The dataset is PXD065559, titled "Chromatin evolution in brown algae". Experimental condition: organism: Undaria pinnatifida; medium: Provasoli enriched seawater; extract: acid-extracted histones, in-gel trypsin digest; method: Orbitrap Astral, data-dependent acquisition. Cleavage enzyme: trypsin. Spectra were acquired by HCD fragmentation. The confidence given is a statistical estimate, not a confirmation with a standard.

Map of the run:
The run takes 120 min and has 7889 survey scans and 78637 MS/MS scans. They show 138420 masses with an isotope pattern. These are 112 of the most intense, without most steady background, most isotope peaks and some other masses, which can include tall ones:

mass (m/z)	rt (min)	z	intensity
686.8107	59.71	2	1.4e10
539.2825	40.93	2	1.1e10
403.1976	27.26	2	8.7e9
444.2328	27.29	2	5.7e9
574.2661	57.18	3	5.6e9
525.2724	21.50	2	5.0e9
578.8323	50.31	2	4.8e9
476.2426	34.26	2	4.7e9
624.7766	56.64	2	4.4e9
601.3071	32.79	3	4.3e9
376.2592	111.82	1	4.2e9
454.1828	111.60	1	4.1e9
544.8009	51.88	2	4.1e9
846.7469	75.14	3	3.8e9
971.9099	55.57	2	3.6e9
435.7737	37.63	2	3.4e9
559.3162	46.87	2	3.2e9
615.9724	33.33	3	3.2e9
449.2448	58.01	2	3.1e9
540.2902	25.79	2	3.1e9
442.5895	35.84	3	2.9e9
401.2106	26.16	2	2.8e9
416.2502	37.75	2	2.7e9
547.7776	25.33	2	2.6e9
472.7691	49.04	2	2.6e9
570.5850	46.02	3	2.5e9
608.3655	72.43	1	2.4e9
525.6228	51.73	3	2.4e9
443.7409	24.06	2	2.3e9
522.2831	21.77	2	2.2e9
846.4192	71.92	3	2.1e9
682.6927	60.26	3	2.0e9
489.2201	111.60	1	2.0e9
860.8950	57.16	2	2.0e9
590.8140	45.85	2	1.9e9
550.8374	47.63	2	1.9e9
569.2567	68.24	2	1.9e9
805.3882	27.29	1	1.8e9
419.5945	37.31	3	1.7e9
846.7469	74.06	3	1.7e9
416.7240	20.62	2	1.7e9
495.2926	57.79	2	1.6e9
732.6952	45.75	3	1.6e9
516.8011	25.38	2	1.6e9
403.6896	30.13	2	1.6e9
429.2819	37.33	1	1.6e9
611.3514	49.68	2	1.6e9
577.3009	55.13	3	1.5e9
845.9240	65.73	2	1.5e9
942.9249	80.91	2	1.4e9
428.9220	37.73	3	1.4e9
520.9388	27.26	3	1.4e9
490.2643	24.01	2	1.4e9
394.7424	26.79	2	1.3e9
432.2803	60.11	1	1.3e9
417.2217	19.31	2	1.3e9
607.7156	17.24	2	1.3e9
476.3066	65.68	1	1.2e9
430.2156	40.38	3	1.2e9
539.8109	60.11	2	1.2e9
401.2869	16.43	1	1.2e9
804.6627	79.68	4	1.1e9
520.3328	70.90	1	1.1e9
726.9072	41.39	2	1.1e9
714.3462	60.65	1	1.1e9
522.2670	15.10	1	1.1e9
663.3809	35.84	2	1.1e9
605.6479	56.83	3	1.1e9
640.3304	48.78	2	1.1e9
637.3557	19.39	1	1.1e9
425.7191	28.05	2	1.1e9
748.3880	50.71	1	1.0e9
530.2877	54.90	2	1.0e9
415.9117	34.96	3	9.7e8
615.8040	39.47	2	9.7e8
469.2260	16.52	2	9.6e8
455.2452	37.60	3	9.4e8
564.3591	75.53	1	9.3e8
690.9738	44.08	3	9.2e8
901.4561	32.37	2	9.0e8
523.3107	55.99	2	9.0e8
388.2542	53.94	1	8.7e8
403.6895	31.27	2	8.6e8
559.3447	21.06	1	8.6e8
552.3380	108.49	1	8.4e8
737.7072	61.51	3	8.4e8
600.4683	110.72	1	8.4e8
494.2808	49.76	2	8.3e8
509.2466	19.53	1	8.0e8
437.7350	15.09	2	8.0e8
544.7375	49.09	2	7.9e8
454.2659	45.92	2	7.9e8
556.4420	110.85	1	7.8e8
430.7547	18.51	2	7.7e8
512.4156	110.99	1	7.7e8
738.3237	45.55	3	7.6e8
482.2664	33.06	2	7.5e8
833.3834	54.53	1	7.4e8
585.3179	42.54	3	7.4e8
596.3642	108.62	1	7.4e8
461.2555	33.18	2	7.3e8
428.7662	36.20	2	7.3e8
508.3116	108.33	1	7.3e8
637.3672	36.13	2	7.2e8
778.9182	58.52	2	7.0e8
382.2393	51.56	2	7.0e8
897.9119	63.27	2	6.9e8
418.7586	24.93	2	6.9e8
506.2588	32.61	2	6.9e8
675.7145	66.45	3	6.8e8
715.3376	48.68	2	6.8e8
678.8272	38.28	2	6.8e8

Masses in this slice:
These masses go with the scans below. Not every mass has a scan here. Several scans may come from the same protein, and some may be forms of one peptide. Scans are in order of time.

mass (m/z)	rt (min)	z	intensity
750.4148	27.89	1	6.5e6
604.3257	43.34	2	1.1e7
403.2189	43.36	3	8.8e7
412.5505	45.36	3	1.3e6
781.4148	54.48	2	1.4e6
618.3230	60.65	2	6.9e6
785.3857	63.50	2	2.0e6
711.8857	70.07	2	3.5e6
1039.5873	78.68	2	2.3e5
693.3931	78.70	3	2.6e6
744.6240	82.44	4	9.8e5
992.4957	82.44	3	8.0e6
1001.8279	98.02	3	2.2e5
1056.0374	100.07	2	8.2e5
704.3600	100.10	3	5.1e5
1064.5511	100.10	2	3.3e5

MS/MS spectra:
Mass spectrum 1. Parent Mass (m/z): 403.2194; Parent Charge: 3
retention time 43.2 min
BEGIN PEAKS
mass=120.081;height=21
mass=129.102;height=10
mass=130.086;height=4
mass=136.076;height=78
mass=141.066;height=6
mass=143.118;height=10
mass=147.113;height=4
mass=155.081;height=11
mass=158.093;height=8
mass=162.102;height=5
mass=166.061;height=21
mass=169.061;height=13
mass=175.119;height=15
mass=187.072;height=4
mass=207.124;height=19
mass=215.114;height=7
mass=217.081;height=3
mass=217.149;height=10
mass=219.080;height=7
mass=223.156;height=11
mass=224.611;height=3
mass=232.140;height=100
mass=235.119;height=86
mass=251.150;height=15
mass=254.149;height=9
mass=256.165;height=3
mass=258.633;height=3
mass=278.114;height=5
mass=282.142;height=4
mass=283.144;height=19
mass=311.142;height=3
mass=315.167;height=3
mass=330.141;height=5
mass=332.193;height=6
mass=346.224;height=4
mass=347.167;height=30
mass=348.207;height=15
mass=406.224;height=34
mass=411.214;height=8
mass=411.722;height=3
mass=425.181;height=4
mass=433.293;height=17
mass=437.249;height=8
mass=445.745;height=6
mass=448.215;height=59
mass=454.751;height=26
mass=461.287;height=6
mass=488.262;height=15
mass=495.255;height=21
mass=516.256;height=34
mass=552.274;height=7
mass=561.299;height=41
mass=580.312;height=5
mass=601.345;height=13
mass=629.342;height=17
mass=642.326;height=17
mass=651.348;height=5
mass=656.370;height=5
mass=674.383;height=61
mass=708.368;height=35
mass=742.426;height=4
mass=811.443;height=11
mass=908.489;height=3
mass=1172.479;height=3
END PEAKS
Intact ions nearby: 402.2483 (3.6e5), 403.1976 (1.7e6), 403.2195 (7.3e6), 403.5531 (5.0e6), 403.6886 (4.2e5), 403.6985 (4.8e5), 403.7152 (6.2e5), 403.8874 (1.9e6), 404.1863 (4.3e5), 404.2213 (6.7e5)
Putative IDs:
- EGLPHLITDGR (confidence 99%)
Assigned peaks: 158.093 y1-NH3, 169.061 b2-H2O, 175.119 y1, 187.072 b2, 207.124 internal PH-CO, 215.114 y2-NH3, 217.081 internal TD, 223.156 internal HL-CO, 224.611 y4²⁺, 232.140 y2, 235.119 internal PH, 251.150 internal HL, 258.633 b5-H2O²⁺, 282.142 b3-H2O, 330.141 y3-NH3, 347.167 y3, 406.224 y7²⁺, 445.745 y8-H2O²⁺, 448.215 y4, 454.751 y8²⁺, 461.287 internal LPHL, 516.256 b5-H2O, 561.299 y5, 629.342 b6-H2O, 656.370 y6-H2O, 674.383 y6, 742.426 b7-H2O, 811.443 y7, 908.489 y8

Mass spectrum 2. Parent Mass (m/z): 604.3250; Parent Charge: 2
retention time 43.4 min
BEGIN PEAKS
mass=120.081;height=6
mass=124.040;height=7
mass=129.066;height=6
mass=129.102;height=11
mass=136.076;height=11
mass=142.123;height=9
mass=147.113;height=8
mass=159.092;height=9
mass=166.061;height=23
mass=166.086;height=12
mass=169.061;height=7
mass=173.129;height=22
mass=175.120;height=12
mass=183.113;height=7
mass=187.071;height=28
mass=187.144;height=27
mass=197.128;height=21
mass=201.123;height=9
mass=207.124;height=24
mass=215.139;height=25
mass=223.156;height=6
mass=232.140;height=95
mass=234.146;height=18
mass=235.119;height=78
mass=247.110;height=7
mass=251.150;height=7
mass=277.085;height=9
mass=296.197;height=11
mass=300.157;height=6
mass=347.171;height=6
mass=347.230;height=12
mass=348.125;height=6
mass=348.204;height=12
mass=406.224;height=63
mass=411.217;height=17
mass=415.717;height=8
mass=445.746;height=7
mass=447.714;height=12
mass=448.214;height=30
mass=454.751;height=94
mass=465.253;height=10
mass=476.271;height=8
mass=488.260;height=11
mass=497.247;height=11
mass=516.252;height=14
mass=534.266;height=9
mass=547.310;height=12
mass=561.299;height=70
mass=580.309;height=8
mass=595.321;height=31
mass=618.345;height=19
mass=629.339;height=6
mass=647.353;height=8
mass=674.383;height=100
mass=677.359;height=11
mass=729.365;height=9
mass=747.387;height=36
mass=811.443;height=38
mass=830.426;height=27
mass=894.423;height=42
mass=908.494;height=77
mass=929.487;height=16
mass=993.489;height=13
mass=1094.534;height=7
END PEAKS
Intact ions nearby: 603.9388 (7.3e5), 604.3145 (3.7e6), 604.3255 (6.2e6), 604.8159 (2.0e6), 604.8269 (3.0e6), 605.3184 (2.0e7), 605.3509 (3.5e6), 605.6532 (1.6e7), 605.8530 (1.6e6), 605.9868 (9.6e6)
Same neutral mass as scan 1, at another charge and at about the same time. Shared peaks include scan 1's y3, y4, y5, y6, y7, y7²⁺, y8 and y8²⁺.
Putative IDs:
- EGLPHLITDGR (confidence 99%)
Assigned peaks: 169.061 b2-H2O, 175.120 y1, 187.071 b2, 187.144 internal IT-CO, 197.128 internal IT-H2O, 207.124 internal PH-CO, 215.139 internal IT, 223.156 internal HL-CO, 232.140 y2, 235.119 internal PH, 251.150 internal HL, 300.157 b3, 347.171 y3, 348.204 internal LPH, 406.224 y7²⁺, 445.746 y8-H2O²⁺, 448.214 y4, 454.751 y8²⁺, 516.252 b5-H2O, 534.266 b5, 561.299 y5, 595.321 prec-H2O²⁺, 629.339 b6-H2O, 647.353 b6, 674.383 y6, 677.359 internal PHLITD, 811.443 y7, 908.494 y8

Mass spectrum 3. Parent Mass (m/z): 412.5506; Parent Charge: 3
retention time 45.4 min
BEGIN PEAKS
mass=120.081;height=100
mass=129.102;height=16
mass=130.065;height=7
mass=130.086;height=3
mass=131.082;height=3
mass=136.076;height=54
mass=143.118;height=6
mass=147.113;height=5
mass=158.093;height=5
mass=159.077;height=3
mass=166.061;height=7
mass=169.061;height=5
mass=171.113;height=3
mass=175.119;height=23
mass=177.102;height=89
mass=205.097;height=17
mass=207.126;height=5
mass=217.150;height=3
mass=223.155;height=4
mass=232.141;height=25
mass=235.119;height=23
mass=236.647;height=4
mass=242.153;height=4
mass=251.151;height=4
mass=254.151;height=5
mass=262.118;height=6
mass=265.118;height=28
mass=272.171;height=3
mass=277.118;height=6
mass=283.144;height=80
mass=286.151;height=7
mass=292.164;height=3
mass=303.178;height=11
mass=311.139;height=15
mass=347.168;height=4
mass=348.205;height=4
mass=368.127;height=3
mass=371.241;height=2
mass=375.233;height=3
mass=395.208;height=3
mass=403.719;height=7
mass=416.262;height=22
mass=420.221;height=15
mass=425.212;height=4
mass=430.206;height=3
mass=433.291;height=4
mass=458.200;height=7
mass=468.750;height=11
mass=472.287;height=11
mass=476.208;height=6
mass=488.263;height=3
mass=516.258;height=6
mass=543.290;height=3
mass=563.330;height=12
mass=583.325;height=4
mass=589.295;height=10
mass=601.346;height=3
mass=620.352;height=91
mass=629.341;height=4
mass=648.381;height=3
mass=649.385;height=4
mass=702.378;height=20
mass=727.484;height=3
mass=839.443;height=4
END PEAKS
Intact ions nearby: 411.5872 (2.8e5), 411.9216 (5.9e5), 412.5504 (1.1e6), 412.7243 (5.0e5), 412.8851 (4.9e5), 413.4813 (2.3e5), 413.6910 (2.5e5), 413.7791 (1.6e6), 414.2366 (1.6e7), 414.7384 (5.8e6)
Relative to scan 1, this peptide measures about 27.99 Da heavier. The peaks in common include that scan's y1, y2 and y3. Moved by the same mass, divided by the ion's charge: scan 1's y4 to 476.208, y5 to 589.295, y6 to 702.378, y7 to 839.443, y7²⁺ to 420.221.
Putative IDs:
- EGLPHLIT(+27.99)DGR (confidence 90%)
Assigned peaks: 158.093 y1-NH3, 159.077 a2, 169.061 b2-H2O, 175.119 y1, 232.141 y2, 347.168 y3, 420.221 y7²⁺, 458.200 y4-H2O, 468.750 y8²⁺, 476.208 y4, 516.258 b5-H2O, 589.295 y5, 629.341 b6-H2O, 702.378 y6, 839.443 y7

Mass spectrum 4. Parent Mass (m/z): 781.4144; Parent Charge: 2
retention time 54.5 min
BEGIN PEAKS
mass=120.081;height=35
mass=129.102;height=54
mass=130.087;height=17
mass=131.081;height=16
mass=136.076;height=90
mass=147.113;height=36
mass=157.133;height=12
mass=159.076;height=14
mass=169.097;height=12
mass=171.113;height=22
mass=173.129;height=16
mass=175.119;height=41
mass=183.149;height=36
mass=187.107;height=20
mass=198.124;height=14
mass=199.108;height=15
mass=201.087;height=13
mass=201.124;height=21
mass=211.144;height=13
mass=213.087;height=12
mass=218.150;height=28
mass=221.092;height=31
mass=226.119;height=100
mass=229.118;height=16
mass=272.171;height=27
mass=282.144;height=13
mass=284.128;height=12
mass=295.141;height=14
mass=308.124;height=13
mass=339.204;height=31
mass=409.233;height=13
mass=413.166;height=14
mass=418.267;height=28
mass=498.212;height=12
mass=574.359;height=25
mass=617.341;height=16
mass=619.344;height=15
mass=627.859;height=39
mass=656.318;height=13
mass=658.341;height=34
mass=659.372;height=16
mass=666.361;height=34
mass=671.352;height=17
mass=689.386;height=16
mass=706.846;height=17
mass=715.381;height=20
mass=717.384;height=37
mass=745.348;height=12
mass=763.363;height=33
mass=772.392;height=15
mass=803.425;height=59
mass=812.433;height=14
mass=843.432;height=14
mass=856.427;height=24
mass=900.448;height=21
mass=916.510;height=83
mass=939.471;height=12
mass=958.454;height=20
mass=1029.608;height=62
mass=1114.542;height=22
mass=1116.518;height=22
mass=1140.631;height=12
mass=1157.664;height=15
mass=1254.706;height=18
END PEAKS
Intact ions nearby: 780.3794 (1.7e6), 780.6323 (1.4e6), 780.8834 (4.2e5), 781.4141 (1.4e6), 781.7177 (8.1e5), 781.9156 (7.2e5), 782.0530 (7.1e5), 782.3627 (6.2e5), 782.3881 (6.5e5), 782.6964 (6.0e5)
Putative IDs:
- YGSPQIINDGVSIAK (confidence 99%)
Assigned peaks: 129.102 y1-H2O, 130.087 y1-NH3, 136.076 immonium Y, 147.113 y1, 201.124 y2-NH3, 218.150 y2, 221.092 b2, 308.124 b3, 339.204 internal PQI, 418.267 y4, 574.359 y6, 619.344 y12-NH3²⁺, 627.859 y12²⁺, 689.386 y7, 803.425 y8, 856.427 b8-NH3, 916.510 y9, 1140.631 y11-NH3, 1157.664 y11, 1254.706 y12

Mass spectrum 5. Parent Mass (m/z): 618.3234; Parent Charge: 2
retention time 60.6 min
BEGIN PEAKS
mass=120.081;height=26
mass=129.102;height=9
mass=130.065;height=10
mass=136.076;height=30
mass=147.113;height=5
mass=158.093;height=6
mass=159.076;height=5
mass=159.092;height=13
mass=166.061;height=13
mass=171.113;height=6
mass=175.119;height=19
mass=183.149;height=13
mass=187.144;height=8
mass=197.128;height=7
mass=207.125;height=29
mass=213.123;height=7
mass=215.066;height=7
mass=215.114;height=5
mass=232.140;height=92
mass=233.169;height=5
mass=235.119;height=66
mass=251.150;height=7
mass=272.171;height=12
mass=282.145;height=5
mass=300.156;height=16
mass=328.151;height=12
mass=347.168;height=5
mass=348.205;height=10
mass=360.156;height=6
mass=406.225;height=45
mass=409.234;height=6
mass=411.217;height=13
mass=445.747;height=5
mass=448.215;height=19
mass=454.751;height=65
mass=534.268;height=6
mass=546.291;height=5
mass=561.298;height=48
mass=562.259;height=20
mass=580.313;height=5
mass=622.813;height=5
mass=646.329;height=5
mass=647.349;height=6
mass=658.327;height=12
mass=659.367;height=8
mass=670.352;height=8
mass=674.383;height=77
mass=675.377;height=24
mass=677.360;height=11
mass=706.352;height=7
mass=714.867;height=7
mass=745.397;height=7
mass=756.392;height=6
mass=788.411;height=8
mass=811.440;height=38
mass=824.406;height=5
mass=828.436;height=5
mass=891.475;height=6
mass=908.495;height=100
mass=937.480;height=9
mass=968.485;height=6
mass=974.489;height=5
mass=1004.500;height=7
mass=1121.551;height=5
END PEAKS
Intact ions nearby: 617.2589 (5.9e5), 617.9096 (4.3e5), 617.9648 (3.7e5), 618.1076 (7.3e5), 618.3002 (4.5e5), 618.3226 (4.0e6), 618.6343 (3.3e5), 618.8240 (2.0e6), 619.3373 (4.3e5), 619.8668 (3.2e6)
Same neutral mass as scan 3, at another charge, but 15 min later. A modification may sit on another residue here, which would move the fragments between the two sites. Shared peaks include that scan's y1, y2 and y3.
Putative IDs:
- (+27.99)-EGLPHLITDGR (confidence 85%)
- something else (confidence 15%)
Assigned peaks: 158.093 y1-NH3, 171.113 internal GL, 175.119 y1, 207.125 internal PH-CO, 215.066 b2, 215.114 y2-NH3, 232.140 y2, 235.119 internal PH, 251.150 internal HL, 300.156 a3, 328.151 b3, 347.168 y3, 348.205 internal LPH, 406.225 y7²⁺, 445.747 y8-H2O²⁺, 448.215 y4, 454.751 y8²⁺, 534.268 a5, 561.298 y5, 562.259 b5, 674.383 y6, 677.360 internal PHLITD, 811.440 y7, 891.475 y8-NH3, 908.495 y8, 1004.500 b9

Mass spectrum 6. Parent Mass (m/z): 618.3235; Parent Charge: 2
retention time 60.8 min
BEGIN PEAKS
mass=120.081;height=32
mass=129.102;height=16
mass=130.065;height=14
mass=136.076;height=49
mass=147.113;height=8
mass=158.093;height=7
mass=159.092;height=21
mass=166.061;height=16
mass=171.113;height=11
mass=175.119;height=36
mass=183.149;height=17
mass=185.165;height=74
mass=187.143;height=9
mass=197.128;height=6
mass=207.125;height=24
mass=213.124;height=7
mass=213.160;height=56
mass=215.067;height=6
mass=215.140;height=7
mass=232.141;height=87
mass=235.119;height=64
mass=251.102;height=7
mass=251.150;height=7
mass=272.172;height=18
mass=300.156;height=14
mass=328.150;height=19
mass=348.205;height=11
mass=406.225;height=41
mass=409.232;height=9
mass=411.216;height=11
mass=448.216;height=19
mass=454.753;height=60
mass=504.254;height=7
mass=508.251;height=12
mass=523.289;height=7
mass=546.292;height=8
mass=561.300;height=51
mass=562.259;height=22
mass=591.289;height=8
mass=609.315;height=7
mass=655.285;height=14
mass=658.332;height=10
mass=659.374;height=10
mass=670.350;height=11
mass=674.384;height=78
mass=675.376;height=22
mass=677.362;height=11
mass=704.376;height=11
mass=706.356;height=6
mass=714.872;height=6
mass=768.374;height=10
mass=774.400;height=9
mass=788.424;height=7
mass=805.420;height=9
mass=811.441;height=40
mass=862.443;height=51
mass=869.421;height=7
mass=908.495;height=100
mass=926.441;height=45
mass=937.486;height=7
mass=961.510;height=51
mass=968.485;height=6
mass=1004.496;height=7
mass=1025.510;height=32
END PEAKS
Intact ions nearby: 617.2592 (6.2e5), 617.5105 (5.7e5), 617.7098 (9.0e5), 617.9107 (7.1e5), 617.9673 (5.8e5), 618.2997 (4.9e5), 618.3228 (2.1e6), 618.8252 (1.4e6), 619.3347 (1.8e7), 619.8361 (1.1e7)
The same precursor as scan 5 and at about the same time. The peaks in common include scan 5's y2, y4, y5, y6, y7, y7²⁺, y8 and y8²⁺.
Putative IDs:
- (+27.99)-EGLPHLITDGR (confidence 85%)
- something else (confidence 15%)
Assigned peaks: 158.093 y1-NH3, 171.113 internal GL, 175.119 y1, 187.143 internal IT-CO, 197.128 internal IT-H2O, 207.125 internal PH-CO, 215.067 b2, 215.140 internal IT, 232.141 y2, 235.119 internal PH, 251.150 internal HL, 300.156 a3, 328.150 b3, 348.205 internal LPH, 406.225 y7²⁺, 448.216 y4, 454.753 y8²⁺, 561.300 y5, 562.259 b5, 609.315 prec-H2O²⁺, 674.384 y6, 677.362 internal PHLITD, 788.424 b7, 811.441 y7, 908.495 y8, 1004.496 b9

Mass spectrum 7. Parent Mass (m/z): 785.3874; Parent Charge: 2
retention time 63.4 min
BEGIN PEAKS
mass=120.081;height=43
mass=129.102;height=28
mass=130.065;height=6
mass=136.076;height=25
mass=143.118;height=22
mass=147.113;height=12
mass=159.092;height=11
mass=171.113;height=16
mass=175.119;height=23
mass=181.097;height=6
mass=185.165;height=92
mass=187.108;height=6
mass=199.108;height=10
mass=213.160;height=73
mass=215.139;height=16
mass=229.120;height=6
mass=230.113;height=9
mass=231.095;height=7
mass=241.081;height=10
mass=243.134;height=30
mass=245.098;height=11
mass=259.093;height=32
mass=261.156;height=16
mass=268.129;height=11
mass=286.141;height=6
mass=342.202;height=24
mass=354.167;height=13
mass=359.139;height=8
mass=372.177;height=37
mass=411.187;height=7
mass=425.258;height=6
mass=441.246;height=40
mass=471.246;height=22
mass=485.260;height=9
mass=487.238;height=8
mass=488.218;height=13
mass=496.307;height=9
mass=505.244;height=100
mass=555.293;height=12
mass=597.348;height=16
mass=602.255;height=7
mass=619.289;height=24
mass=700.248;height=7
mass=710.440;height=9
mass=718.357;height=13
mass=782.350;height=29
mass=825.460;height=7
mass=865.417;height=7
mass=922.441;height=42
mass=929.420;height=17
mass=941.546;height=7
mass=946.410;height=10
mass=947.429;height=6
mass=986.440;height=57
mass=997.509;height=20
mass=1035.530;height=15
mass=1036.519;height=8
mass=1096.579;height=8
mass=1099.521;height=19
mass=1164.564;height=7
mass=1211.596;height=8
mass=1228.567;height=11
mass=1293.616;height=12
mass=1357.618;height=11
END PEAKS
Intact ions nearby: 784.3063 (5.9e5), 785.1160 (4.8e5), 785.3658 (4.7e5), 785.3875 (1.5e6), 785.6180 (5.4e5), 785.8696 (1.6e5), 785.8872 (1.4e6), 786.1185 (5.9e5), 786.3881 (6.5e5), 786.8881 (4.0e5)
Putative IDs:
- VLEELGFYNPM(+15.99)NK (confidence 98%)
Assigned peaks: 120.081 immonium F, 129.102 y1-H2O, 136.076 immonium Y, 143.118 internal LG-CO, 147.113 y1, 171.113 internal LG, 185.165 a2, 213.160 b2, 215.139 internal LE-CO, 241.081 internal EE-H2O, 243.134 internal LE, 245.098 internal PM(+15.99), 259.093 internal EE, 261.156 y2, 342.202 b3, 354.167 internal LEE-H2O, 359.139 internal NPM(+15.99), 372.177 internal LEE, 441.246 y4-CH4SO, 471.246 b4, 485.260 internal LEEL, 488.218 y4-NH3, 505.244 y4, 555.293 y5-CH4SO, 602.255 y5-NH3, 619.289 y5, 718.357 y6-CH4SO, 782.350 y6, 865.417 y7-CH4SO, 922.441 y8-CH4SO, 929.420 y7, 986.440 y8, 1035.530 y9-CH4SO, 1099.521 y9, 1164.564 y10-CH4SO, 1228.567 y10, 1293.616 y11-CH4SO, 1357.618 y11

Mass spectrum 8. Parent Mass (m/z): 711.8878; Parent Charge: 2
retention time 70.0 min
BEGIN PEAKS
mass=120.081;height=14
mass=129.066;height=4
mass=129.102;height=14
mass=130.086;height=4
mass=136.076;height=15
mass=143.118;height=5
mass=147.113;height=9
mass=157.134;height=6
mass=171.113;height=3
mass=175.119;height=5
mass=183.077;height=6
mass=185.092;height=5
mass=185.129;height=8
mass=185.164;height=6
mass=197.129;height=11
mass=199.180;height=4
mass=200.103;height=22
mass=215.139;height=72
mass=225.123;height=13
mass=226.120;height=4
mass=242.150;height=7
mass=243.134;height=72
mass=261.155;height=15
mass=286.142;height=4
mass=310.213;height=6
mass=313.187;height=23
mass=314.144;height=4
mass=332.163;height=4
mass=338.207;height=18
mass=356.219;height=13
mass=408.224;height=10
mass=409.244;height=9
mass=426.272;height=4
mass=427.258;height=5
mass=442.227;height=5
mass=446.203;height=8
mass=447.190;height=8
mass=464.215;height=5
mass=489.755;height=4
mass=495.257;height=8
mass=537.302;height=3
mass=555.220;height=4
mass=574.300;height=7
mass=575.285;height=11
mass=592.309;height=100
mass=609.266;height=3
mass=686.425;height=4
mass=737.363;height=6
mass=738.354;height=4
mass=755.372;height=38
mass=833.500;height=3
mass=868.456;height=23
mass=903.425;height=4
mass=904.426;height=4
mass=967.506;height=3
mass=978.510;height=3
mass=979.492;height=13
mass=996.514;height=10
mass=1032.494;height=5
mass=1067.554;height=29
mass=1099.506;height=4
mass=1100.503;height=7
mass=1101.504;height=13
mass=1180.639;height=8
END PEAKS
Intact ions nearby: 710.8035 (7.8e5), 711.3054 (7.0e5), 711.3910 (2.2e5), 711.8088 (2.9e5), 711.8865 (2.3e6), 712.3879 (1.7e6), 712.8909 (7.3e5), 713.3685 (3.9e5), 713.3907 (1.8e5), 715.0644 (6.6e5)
Putative IDs:
- ELIAQLYPSFNK (confidence 99%)
Assigned peaks: 120.081 immonium F, 129.102 y1-H2O, 130.086 y1-NH3, 136.076 immonium Y, 147.113 y1, 157.134 internal IA-CO, 185.092 internal PS, 185.129 internal IA, 200.103 internal AQ, 215.139 a2, 225.123 b2-H2O, 242.150 internal QL, 243.134 b2, 261.155 y2, 313.187 internal IAQ, 332.163 internal PSF, 338.207 b3-H2O, 356.219 b3, 408.224 y3, 409.244 b4-H2O, 426.272 internal LIAQ, 427.258 b4, 446.203 internal PSFN, 489.755 y8-H2O²⁺, 495.257 y4, 537.302 b5-H2O, 574.300 y5-H2O, 575.285 y5-NH3, 592.309 y5, 737.363 y6-H2O, 755.372 y6, 868.456 y7, 978.510 y8-H2O, 979.492 y8-NH3, 996.514 y8, 1067.554 y9, 1180.639 y10

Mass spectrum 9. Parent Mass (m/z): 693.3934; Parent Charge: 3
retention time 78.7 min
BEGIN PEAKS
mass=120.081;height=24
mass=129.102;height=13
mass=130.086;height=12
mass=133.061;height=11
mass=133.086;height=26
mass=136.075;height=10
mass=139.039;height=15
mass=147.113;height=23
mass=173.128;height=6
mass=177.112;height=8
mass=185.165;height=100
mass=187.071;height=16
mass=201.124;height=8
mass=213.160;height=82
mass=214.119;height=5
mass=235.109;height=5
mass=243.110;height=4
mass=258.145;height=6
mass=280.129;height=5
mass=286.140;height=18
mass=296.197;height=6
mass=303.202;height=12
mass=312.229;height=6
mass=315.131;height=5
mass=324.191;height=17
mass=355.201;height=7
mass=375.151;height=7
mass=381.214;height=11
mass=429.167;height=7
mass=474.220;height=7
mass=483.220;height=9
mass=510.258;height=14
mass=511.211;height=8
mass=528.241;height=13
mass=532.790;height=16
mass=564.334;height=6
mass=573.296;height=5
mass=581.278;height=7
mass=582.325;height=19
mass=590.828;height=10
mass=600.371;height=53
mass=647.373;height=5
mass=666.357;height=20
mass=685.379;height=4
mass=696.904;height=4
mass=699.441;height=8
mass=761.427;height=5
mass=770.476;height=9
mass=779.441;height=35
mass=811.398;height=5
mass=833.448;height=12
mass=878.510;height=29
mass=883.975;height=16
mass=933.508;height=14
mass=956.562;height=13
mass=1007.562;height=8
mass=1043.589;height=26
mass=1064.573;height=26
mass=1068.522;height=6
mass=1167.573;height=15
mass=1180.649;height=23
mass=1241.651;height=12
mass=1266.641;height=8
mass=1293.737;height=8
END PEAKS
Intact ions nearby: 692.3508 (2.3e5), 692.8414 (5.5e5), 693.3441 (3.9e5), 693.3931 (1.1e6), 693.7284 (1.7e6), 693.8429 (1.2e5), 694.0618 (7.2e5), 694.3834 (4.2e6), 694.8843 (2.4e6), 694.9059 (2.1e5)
Putative IDs:
- VLVTSADVLHSWAVPSLGVK (confidence 99%)
Assigned peaks: 129.102 y1-H2O, 130.086 y1-NH3, 147.113 y1, 173.128 internal VT-CO, 185.165 a2, 187.071 internal AD, 201.124 internal VT, 213.160 b2, 258.145 internal SLG, 286.140 internal ADV, 303.202 y3, 312.229 b3, 375.151 internal TSAD, 590.828 y11²⁺, 600.371 y6, 647.373 y12²⁺, 696.904 y13²⁺, 699.441 y7, 770.476 y8, 833.448 y16²⁺, 883.975 y17²⁺, 933.508 y18²⁺, 956.562 y9, 1043.589 y10, 1180.649 y11, 1293.737 y12

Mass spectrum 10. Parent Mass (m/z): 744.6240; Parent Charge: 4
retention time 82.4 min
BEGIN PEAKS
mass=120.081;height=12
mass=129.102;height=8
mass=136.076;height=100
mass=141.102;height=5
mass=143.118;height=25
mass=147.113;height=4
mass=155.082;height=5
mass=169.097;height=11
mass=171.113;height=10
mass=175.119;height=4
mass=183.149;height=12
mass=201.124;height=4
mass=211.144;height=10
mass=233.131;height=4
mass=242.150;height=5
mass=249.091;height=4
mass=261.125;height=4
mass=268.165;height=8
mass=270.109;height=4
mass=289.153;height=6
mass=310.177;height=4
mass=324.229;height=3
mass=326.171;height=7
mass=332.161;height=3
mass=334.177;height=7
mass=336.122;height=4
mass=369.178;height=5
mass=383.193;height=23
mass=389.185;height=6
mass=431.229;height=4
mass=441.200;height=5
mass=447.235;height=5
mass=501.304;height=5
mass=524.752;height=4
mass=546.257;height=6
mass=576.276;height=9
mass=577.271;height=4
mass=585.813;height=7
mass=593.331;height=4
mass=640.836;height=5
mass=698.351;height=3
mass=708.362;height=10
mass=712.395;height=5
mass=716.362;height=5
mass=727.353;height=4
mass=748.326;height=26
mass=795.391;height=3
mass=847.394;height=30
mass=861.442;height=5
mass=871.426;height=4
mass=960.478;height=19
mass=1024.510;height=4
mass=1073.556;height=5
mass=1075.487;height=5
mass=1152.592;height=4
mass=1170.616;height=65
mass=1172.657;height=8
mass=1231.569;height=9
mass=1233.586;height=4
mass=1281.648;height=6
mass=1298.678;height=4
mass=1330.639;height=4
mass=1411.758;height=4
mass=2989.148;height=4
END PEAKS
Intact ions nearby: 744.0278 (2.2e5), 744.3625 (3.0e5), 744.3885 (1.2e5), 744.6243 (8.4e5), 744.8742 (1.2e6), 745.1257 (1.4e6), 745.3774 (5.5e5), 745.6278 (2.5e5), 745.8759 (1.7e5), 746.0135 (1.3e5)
Putative IDs:
- GIYPAVDPLDSTSTM(+15.99)LQPLIVGDEHYK (confidence 98%)
Assigned peaks: 129.102 y1-H2O, 136.076 immonium Y, 141.102 internal PA-CO, 143.118 a2, 147.113 y1, 169.097 internal PA, 171.113 b2, 183.149 internal PL-CO, 211.144 internal PL, 233.131 internal YP-CO, 242.150 internal LQ, 249.091 internal TM(+15.99), 261.125 internal YP, 268.165 internal PAV, 310.177 y2, 324.229 internal PLI, 326.171 internal DPL, 332.161 internal YPA, 334.177 b3, 336.122 internal STM(+15.99), 383.193 internal PAVD, 389.185 internal M(+15.99)LQ, 431.229 b4, 441.200 internal DPLD, 447.235 y3, 576.276 y4, 585.813 y10²⁺, 593.331 internal PAVDPL, 640.836 y11-H2O²⁺, 698.351 b7-H2O, 716.362 b7, 748.326 y6, 847.394 y7, 960.478 y8, 1073.556 y9, 1170.616 y10, 1281.648 y11-NH3, 1298.678 y11, 1411.758 y12

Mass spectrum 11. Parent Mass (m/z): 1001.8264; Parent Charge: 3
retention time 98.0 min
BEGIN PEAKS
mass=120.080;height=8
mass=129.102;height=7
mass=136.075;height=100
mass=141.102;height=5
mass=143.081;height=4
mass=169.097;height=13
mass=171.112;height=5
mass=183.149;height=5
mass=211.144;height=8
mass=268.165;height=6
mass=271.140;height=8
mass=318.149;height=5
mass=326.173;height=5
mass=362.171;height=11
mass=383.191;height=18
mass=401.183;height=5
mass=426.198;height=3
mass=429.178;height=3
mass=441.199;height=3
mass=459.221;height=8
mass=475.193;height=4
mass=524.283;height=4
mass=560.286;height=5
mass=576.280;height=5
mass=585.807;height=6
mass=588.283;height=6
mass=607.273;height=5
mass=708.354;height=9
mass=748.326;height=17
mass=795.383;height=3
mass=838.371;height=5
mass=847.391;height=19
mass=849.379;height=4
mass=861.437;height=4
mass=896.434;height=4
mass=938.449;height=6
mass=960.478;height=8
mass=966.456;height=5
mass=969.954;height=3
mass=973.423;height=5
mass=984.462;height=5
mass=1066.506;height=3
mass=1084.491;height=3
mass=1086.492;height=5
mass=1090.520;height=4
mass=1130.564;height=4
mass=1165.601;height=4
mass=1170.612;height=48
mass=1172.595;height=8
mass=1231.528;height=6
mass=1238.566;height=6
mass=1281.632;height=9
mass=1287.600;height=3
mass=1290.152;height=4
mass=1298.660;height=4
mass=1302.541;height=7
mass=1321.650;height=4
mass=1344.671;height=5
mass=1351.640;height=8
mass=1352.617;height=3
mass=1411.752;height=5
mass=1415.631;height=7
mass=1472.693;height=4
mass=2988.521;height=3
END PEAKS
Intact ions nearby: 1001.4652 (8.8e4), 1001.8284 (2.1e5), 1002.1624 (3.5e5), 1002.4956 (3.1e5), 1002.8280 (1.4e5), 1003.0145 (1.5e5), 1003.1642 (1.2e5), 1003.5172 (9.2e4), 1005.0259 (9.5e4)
Putative IDs:
- (+27.99)-GIYPAVDPLDSTSTM(+15.99)LQPLIVGDEHYK (confidence 30%)
- something else (confidence 70%)
Assigned peaks: 129.102 y1-H2O, 136.075 immonium Y, 141.102 internal PA-CO, 169.097 internal PA, 171.112 a2, 183.149 internal PL-CO, 211.144 internal PL, 268.165 internal PAV, 326.173 internal DPL, 362.171 b3, 383.191 internal PAVD, 441.199 internal DPLD, 459.221 b4, 576.280 y4, 585.807 y10²⁺, 748.326 y6, 847.391 y7, 960.478 y8, 1130.564 y20²⁺, 1170.612 y10, 1281.632 y11-NH3, 1298.660 y11, 1321.650 y24²⁺, 1411.752 y12

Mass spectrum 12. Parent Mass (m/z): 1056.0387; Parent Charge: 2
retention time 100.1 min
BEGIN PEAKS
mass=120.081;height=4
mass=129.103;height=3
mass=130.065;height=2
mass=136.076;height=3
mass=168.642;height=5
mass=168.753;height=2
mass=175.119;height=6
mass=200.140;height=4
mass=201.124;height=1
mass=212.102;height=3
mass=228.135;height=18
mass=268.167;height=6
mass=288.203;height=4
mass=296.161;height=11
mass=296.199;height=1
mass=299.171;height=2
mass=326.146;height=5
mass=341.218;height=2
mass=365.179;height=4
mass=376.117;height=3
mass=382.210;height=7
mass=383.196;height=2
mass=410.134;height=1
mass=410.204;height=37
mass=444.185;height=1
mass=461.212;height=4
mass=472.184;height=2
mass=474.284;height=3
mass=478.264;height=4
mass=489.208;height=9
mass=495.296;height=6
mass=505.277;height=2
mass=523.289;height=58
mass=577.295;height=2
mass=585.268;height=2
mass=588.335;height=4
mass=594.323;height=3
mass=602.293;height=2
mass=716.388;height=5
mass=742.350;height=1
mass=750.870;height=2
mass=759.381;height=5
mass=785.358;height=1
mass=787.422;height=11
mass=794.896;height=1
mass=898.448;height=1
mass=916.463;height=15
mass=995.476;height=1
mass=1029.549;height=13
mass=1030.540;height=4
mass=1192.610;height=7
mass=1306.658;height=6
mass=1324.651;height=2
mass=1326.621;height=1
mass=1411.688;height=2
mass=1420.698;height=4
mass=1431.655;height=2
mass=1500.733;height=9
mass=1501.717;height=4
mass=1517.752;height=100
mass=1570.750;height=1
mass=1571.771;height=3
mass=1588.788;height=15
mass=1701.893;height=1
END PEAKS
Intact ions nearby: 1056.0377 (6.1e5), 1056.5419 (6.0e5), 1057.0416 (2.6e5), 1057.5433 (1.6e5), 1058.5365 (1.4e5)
Putative IDs:
- (-17.03)-QAINLAPNNYIEAQNWLR (confidence 99%)
Assigned peaks: 136.076 immonium Y, 175.119 y1, 200.140 internal IN-CO, 212.102 internal PN, 228.135 internal IN, 268.167 a3, 288.203 y2, 296.161 b3, 299.171 internal AIN, 326.146 internal PNN, 341.218 internal INL, 382.210 a4, 410.204 b4, 474.284 y3, 489.208 internal PNNY, 495.296 a5, 505.277 b5-H2O, 523.289 b5, 577.295 b6-NH3, 594.323 b6, 602.293 internal PNNYI, 716.388 y5, 750.870 y12-NH3²⁺, 759.381 y12²⁺, 787.422 y6, 794.896 y13²⁺, 898.448 y7-H2O, 916.463 y7, 1029.549 y8, 1192.610 y9, 1306.658 y10, 1324.651 b12, 1420.698 y11, 1500.733 y12-NH3, 1517.752 y12, 1571.771 y13-NH3, 1588.788 y13

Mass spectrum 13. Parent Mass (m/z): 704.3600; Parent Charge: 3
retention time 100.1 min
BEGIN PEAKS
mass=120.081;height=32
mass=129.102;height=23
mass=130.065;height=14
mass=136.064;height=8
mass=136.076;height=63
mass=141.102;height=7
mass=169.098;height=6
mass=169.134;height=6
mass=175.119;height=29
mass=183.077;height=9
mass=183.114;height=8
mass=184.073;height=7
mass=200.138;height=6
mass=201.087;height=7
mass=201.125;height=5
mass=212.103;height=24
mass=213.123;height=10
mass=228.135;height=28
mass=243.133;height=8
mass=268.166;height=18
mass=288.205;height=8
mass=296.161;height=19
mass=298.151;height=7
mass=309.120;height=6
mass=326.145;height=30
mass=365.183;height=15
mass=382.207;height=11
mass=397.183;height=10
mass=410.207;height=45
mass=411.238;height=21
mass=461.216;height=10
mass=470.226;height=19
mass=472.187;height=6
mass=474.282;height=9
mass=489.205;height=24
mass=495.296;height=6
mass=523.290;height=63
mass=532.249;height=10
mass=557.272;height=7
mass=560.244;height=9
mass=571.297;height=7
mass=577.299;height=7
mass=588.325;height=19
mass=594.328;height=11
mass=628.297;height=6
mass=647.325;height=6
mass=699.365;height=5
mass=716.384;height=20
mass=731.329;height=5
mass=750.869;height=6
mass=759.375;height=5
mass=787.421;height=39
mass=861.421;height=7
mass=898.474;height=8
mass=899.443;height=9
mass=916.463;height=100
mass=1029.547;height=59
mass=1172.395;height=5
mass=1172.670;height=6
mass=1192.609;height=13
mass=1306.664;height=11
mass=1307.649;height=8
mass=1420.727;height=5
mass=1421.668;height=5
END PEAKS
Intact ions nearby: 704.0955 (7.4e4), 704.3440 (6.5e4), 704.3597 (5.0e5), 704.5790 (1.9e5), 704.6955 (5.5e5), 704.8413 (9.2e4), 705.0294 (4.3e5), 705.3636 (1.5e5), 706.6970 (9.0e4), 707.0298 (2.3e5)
Same neutral mass as scan 12, in a different charge state and at about the same time. Shared peaks include scan 12's y3, y5, y6, y7, y8, y9, y10 and y12²⁺.
Putative IDs:
- (-17.03)-QAINLAPNNYIEAQNWLR (confidence 99%)
Assigned peaks: 136.076 immonium Y, 141.102 internal AP-CO, 169.098 internal AP, 175.119 y1, 183.077 b2, 200.138 internal IN-CO, 201.087 internal EA, 212.103 internal PN, 228.135 internal IN, 243.133 internal IE, 268.166 a3, 288.205 y2, 296.161 b3, 326.145 internal PNN, 382.207 a4, 397.183 internal APNN, 410.207 b4, 474.282 y3, 495.296 a5, 523.290 b5, 571.297 y4-NH3, 577.299 b6-NH3, 588.325 y4, 594.328 b6, 716.384 y5, 750.869 y12-NH3²⁺, 759.375 y12²⁺, 787.421 y6, 899.443 y7-NH3, 916.463 y7, 1029.547 y8, 1192.609 y9, 1306.664 y10

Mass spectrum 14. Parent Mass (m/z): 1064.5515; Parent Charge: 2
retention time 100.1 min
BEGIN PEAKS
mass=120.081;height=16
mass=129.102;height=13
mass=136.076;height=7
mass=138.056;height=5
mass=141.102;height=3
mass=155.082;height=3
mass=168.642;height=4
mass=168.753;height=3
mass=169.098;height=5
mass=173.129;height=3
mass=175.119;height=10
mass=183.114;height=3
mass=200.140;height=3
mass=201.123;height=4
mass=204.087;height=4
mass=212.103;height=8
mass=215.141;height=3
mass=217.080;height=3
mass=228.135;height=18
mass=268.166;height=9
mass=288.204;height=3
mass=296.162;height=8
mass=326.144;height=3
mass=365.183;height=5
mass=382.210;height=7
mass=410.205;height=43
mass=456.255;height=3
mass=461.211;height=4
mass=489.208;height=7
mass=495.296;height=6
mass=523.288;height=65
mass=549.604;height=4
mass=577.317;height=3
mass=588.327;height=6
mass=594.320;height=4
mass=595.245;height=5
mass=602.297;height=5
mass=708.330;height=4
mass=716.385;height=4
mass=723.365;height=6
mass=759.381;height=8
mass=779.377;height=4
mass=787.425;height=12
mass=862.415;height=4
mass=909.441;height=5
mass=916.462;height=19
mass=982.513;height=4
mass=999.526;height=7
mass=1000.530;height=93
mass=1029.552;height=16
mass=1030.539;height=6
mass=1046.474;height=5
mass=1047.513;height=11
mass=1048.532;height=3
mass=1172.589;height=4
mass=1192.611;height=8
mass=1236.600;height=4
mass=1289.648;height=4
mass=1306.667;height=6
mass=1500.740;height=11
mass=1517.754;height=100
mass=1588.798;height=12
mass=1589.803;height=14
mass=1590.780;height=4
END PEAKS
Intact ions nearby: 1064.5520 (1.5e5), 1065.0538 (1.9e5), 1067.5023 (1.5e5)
Against scan 12, this peptide measures about 17.03 Da heavier. Shared peaks include scan 12's y6, y7, y8, y9, y10, y12, y12²⁺ and y13.
Putative IDs:
- QAINLAPNNYIEAQNWLR (confidence 99%)
Assigned peaks: 136.076 immonium Y, 141.102 internal AP-CO, 169.098 internal AP, 175.119 y1, 200.140 internal IN-CO, 212.103 internal PN, 228.135 internal IN, 288.204 y2, 296.162 b3-NH3, 326.144 internal PNN, 410.205 b4-NH3, 489.208 internal PNNY, 523.288 b5-NH3, 588.327 y4, 594.320 b6-NH3, 602.297 internal PNNYI, 716.385 y5, 759.381 y12²⁺, 787.425 y6, 916.462 y7, 1000.530 y17²⁺, 1029.552 y8, 1192.611 y9, 1306.667 y10, 1500.740 y12-NH3, 1517.754 y12, 1588.798 y13, 1589.803 y13 isotope

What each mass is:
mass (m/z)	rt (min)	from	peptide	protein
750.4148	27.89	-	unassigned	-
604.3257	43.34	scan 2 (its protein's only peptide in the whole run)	EGLPHLITDGR	psaF (rests on one peptide)
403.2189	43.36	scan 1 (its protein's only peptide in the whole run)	EGLPHLITDGR	psaF (rests on one peptide)
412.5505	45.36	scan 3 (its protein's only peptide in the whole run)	EGLPHLIT(+27.99)DGR	psaF (rests on one peptide)
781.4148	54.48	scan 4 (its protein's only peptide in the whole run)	YGSPQIINDGVSIAK	groEL (rests on one peptide)
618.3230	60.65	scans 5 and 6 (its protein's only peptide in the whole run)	(+27.99)-EGLPHLITDGR	psaF (rests on one peptide)
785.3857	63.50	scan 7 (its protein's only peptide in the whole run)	VLEELGFYNPM(+15.99)NK	rps16 (rests on one peptide)
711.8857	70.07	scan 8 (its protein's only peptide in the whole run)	ELIAQLYPSFNK	psaA (rests on one peptide)
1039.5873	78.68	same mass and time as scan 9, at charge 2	VLVTSADVLHSWAVPSLGVK	cox2
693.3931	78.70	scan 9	VLVTSADVLHSWAVPSLGVK	cox2
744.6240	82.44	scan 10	GIYPAVDPLDSTSTM(+15.99)LQPLIVGDEHYK	atpB
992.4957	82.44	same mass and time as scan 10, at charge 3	GIYPAVDPLDSTSTM(+15.99)LQPLIVGDEHYK	atpB
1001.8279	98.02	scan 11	(+27.99)-GIYPAVDPLDSTSTM(+15.99)LQPLIVGDEHYK (only a guess)	atpB, if the peptide is right
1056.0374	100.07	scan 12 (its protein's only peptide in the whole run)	(-17.03)-QAINLAPNNYIEAQNWLR	ycf3 (rests on one peptide)
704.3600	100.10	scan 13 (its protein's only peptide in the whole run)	(-17.03)-QAINLAPNNYIEAQNWLR	ycf3 (rests on one peptide)
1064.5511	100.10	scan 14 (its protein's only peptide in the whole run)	QAINLAPNNYIEAQNWLR	ycf3 (rests on one peptide)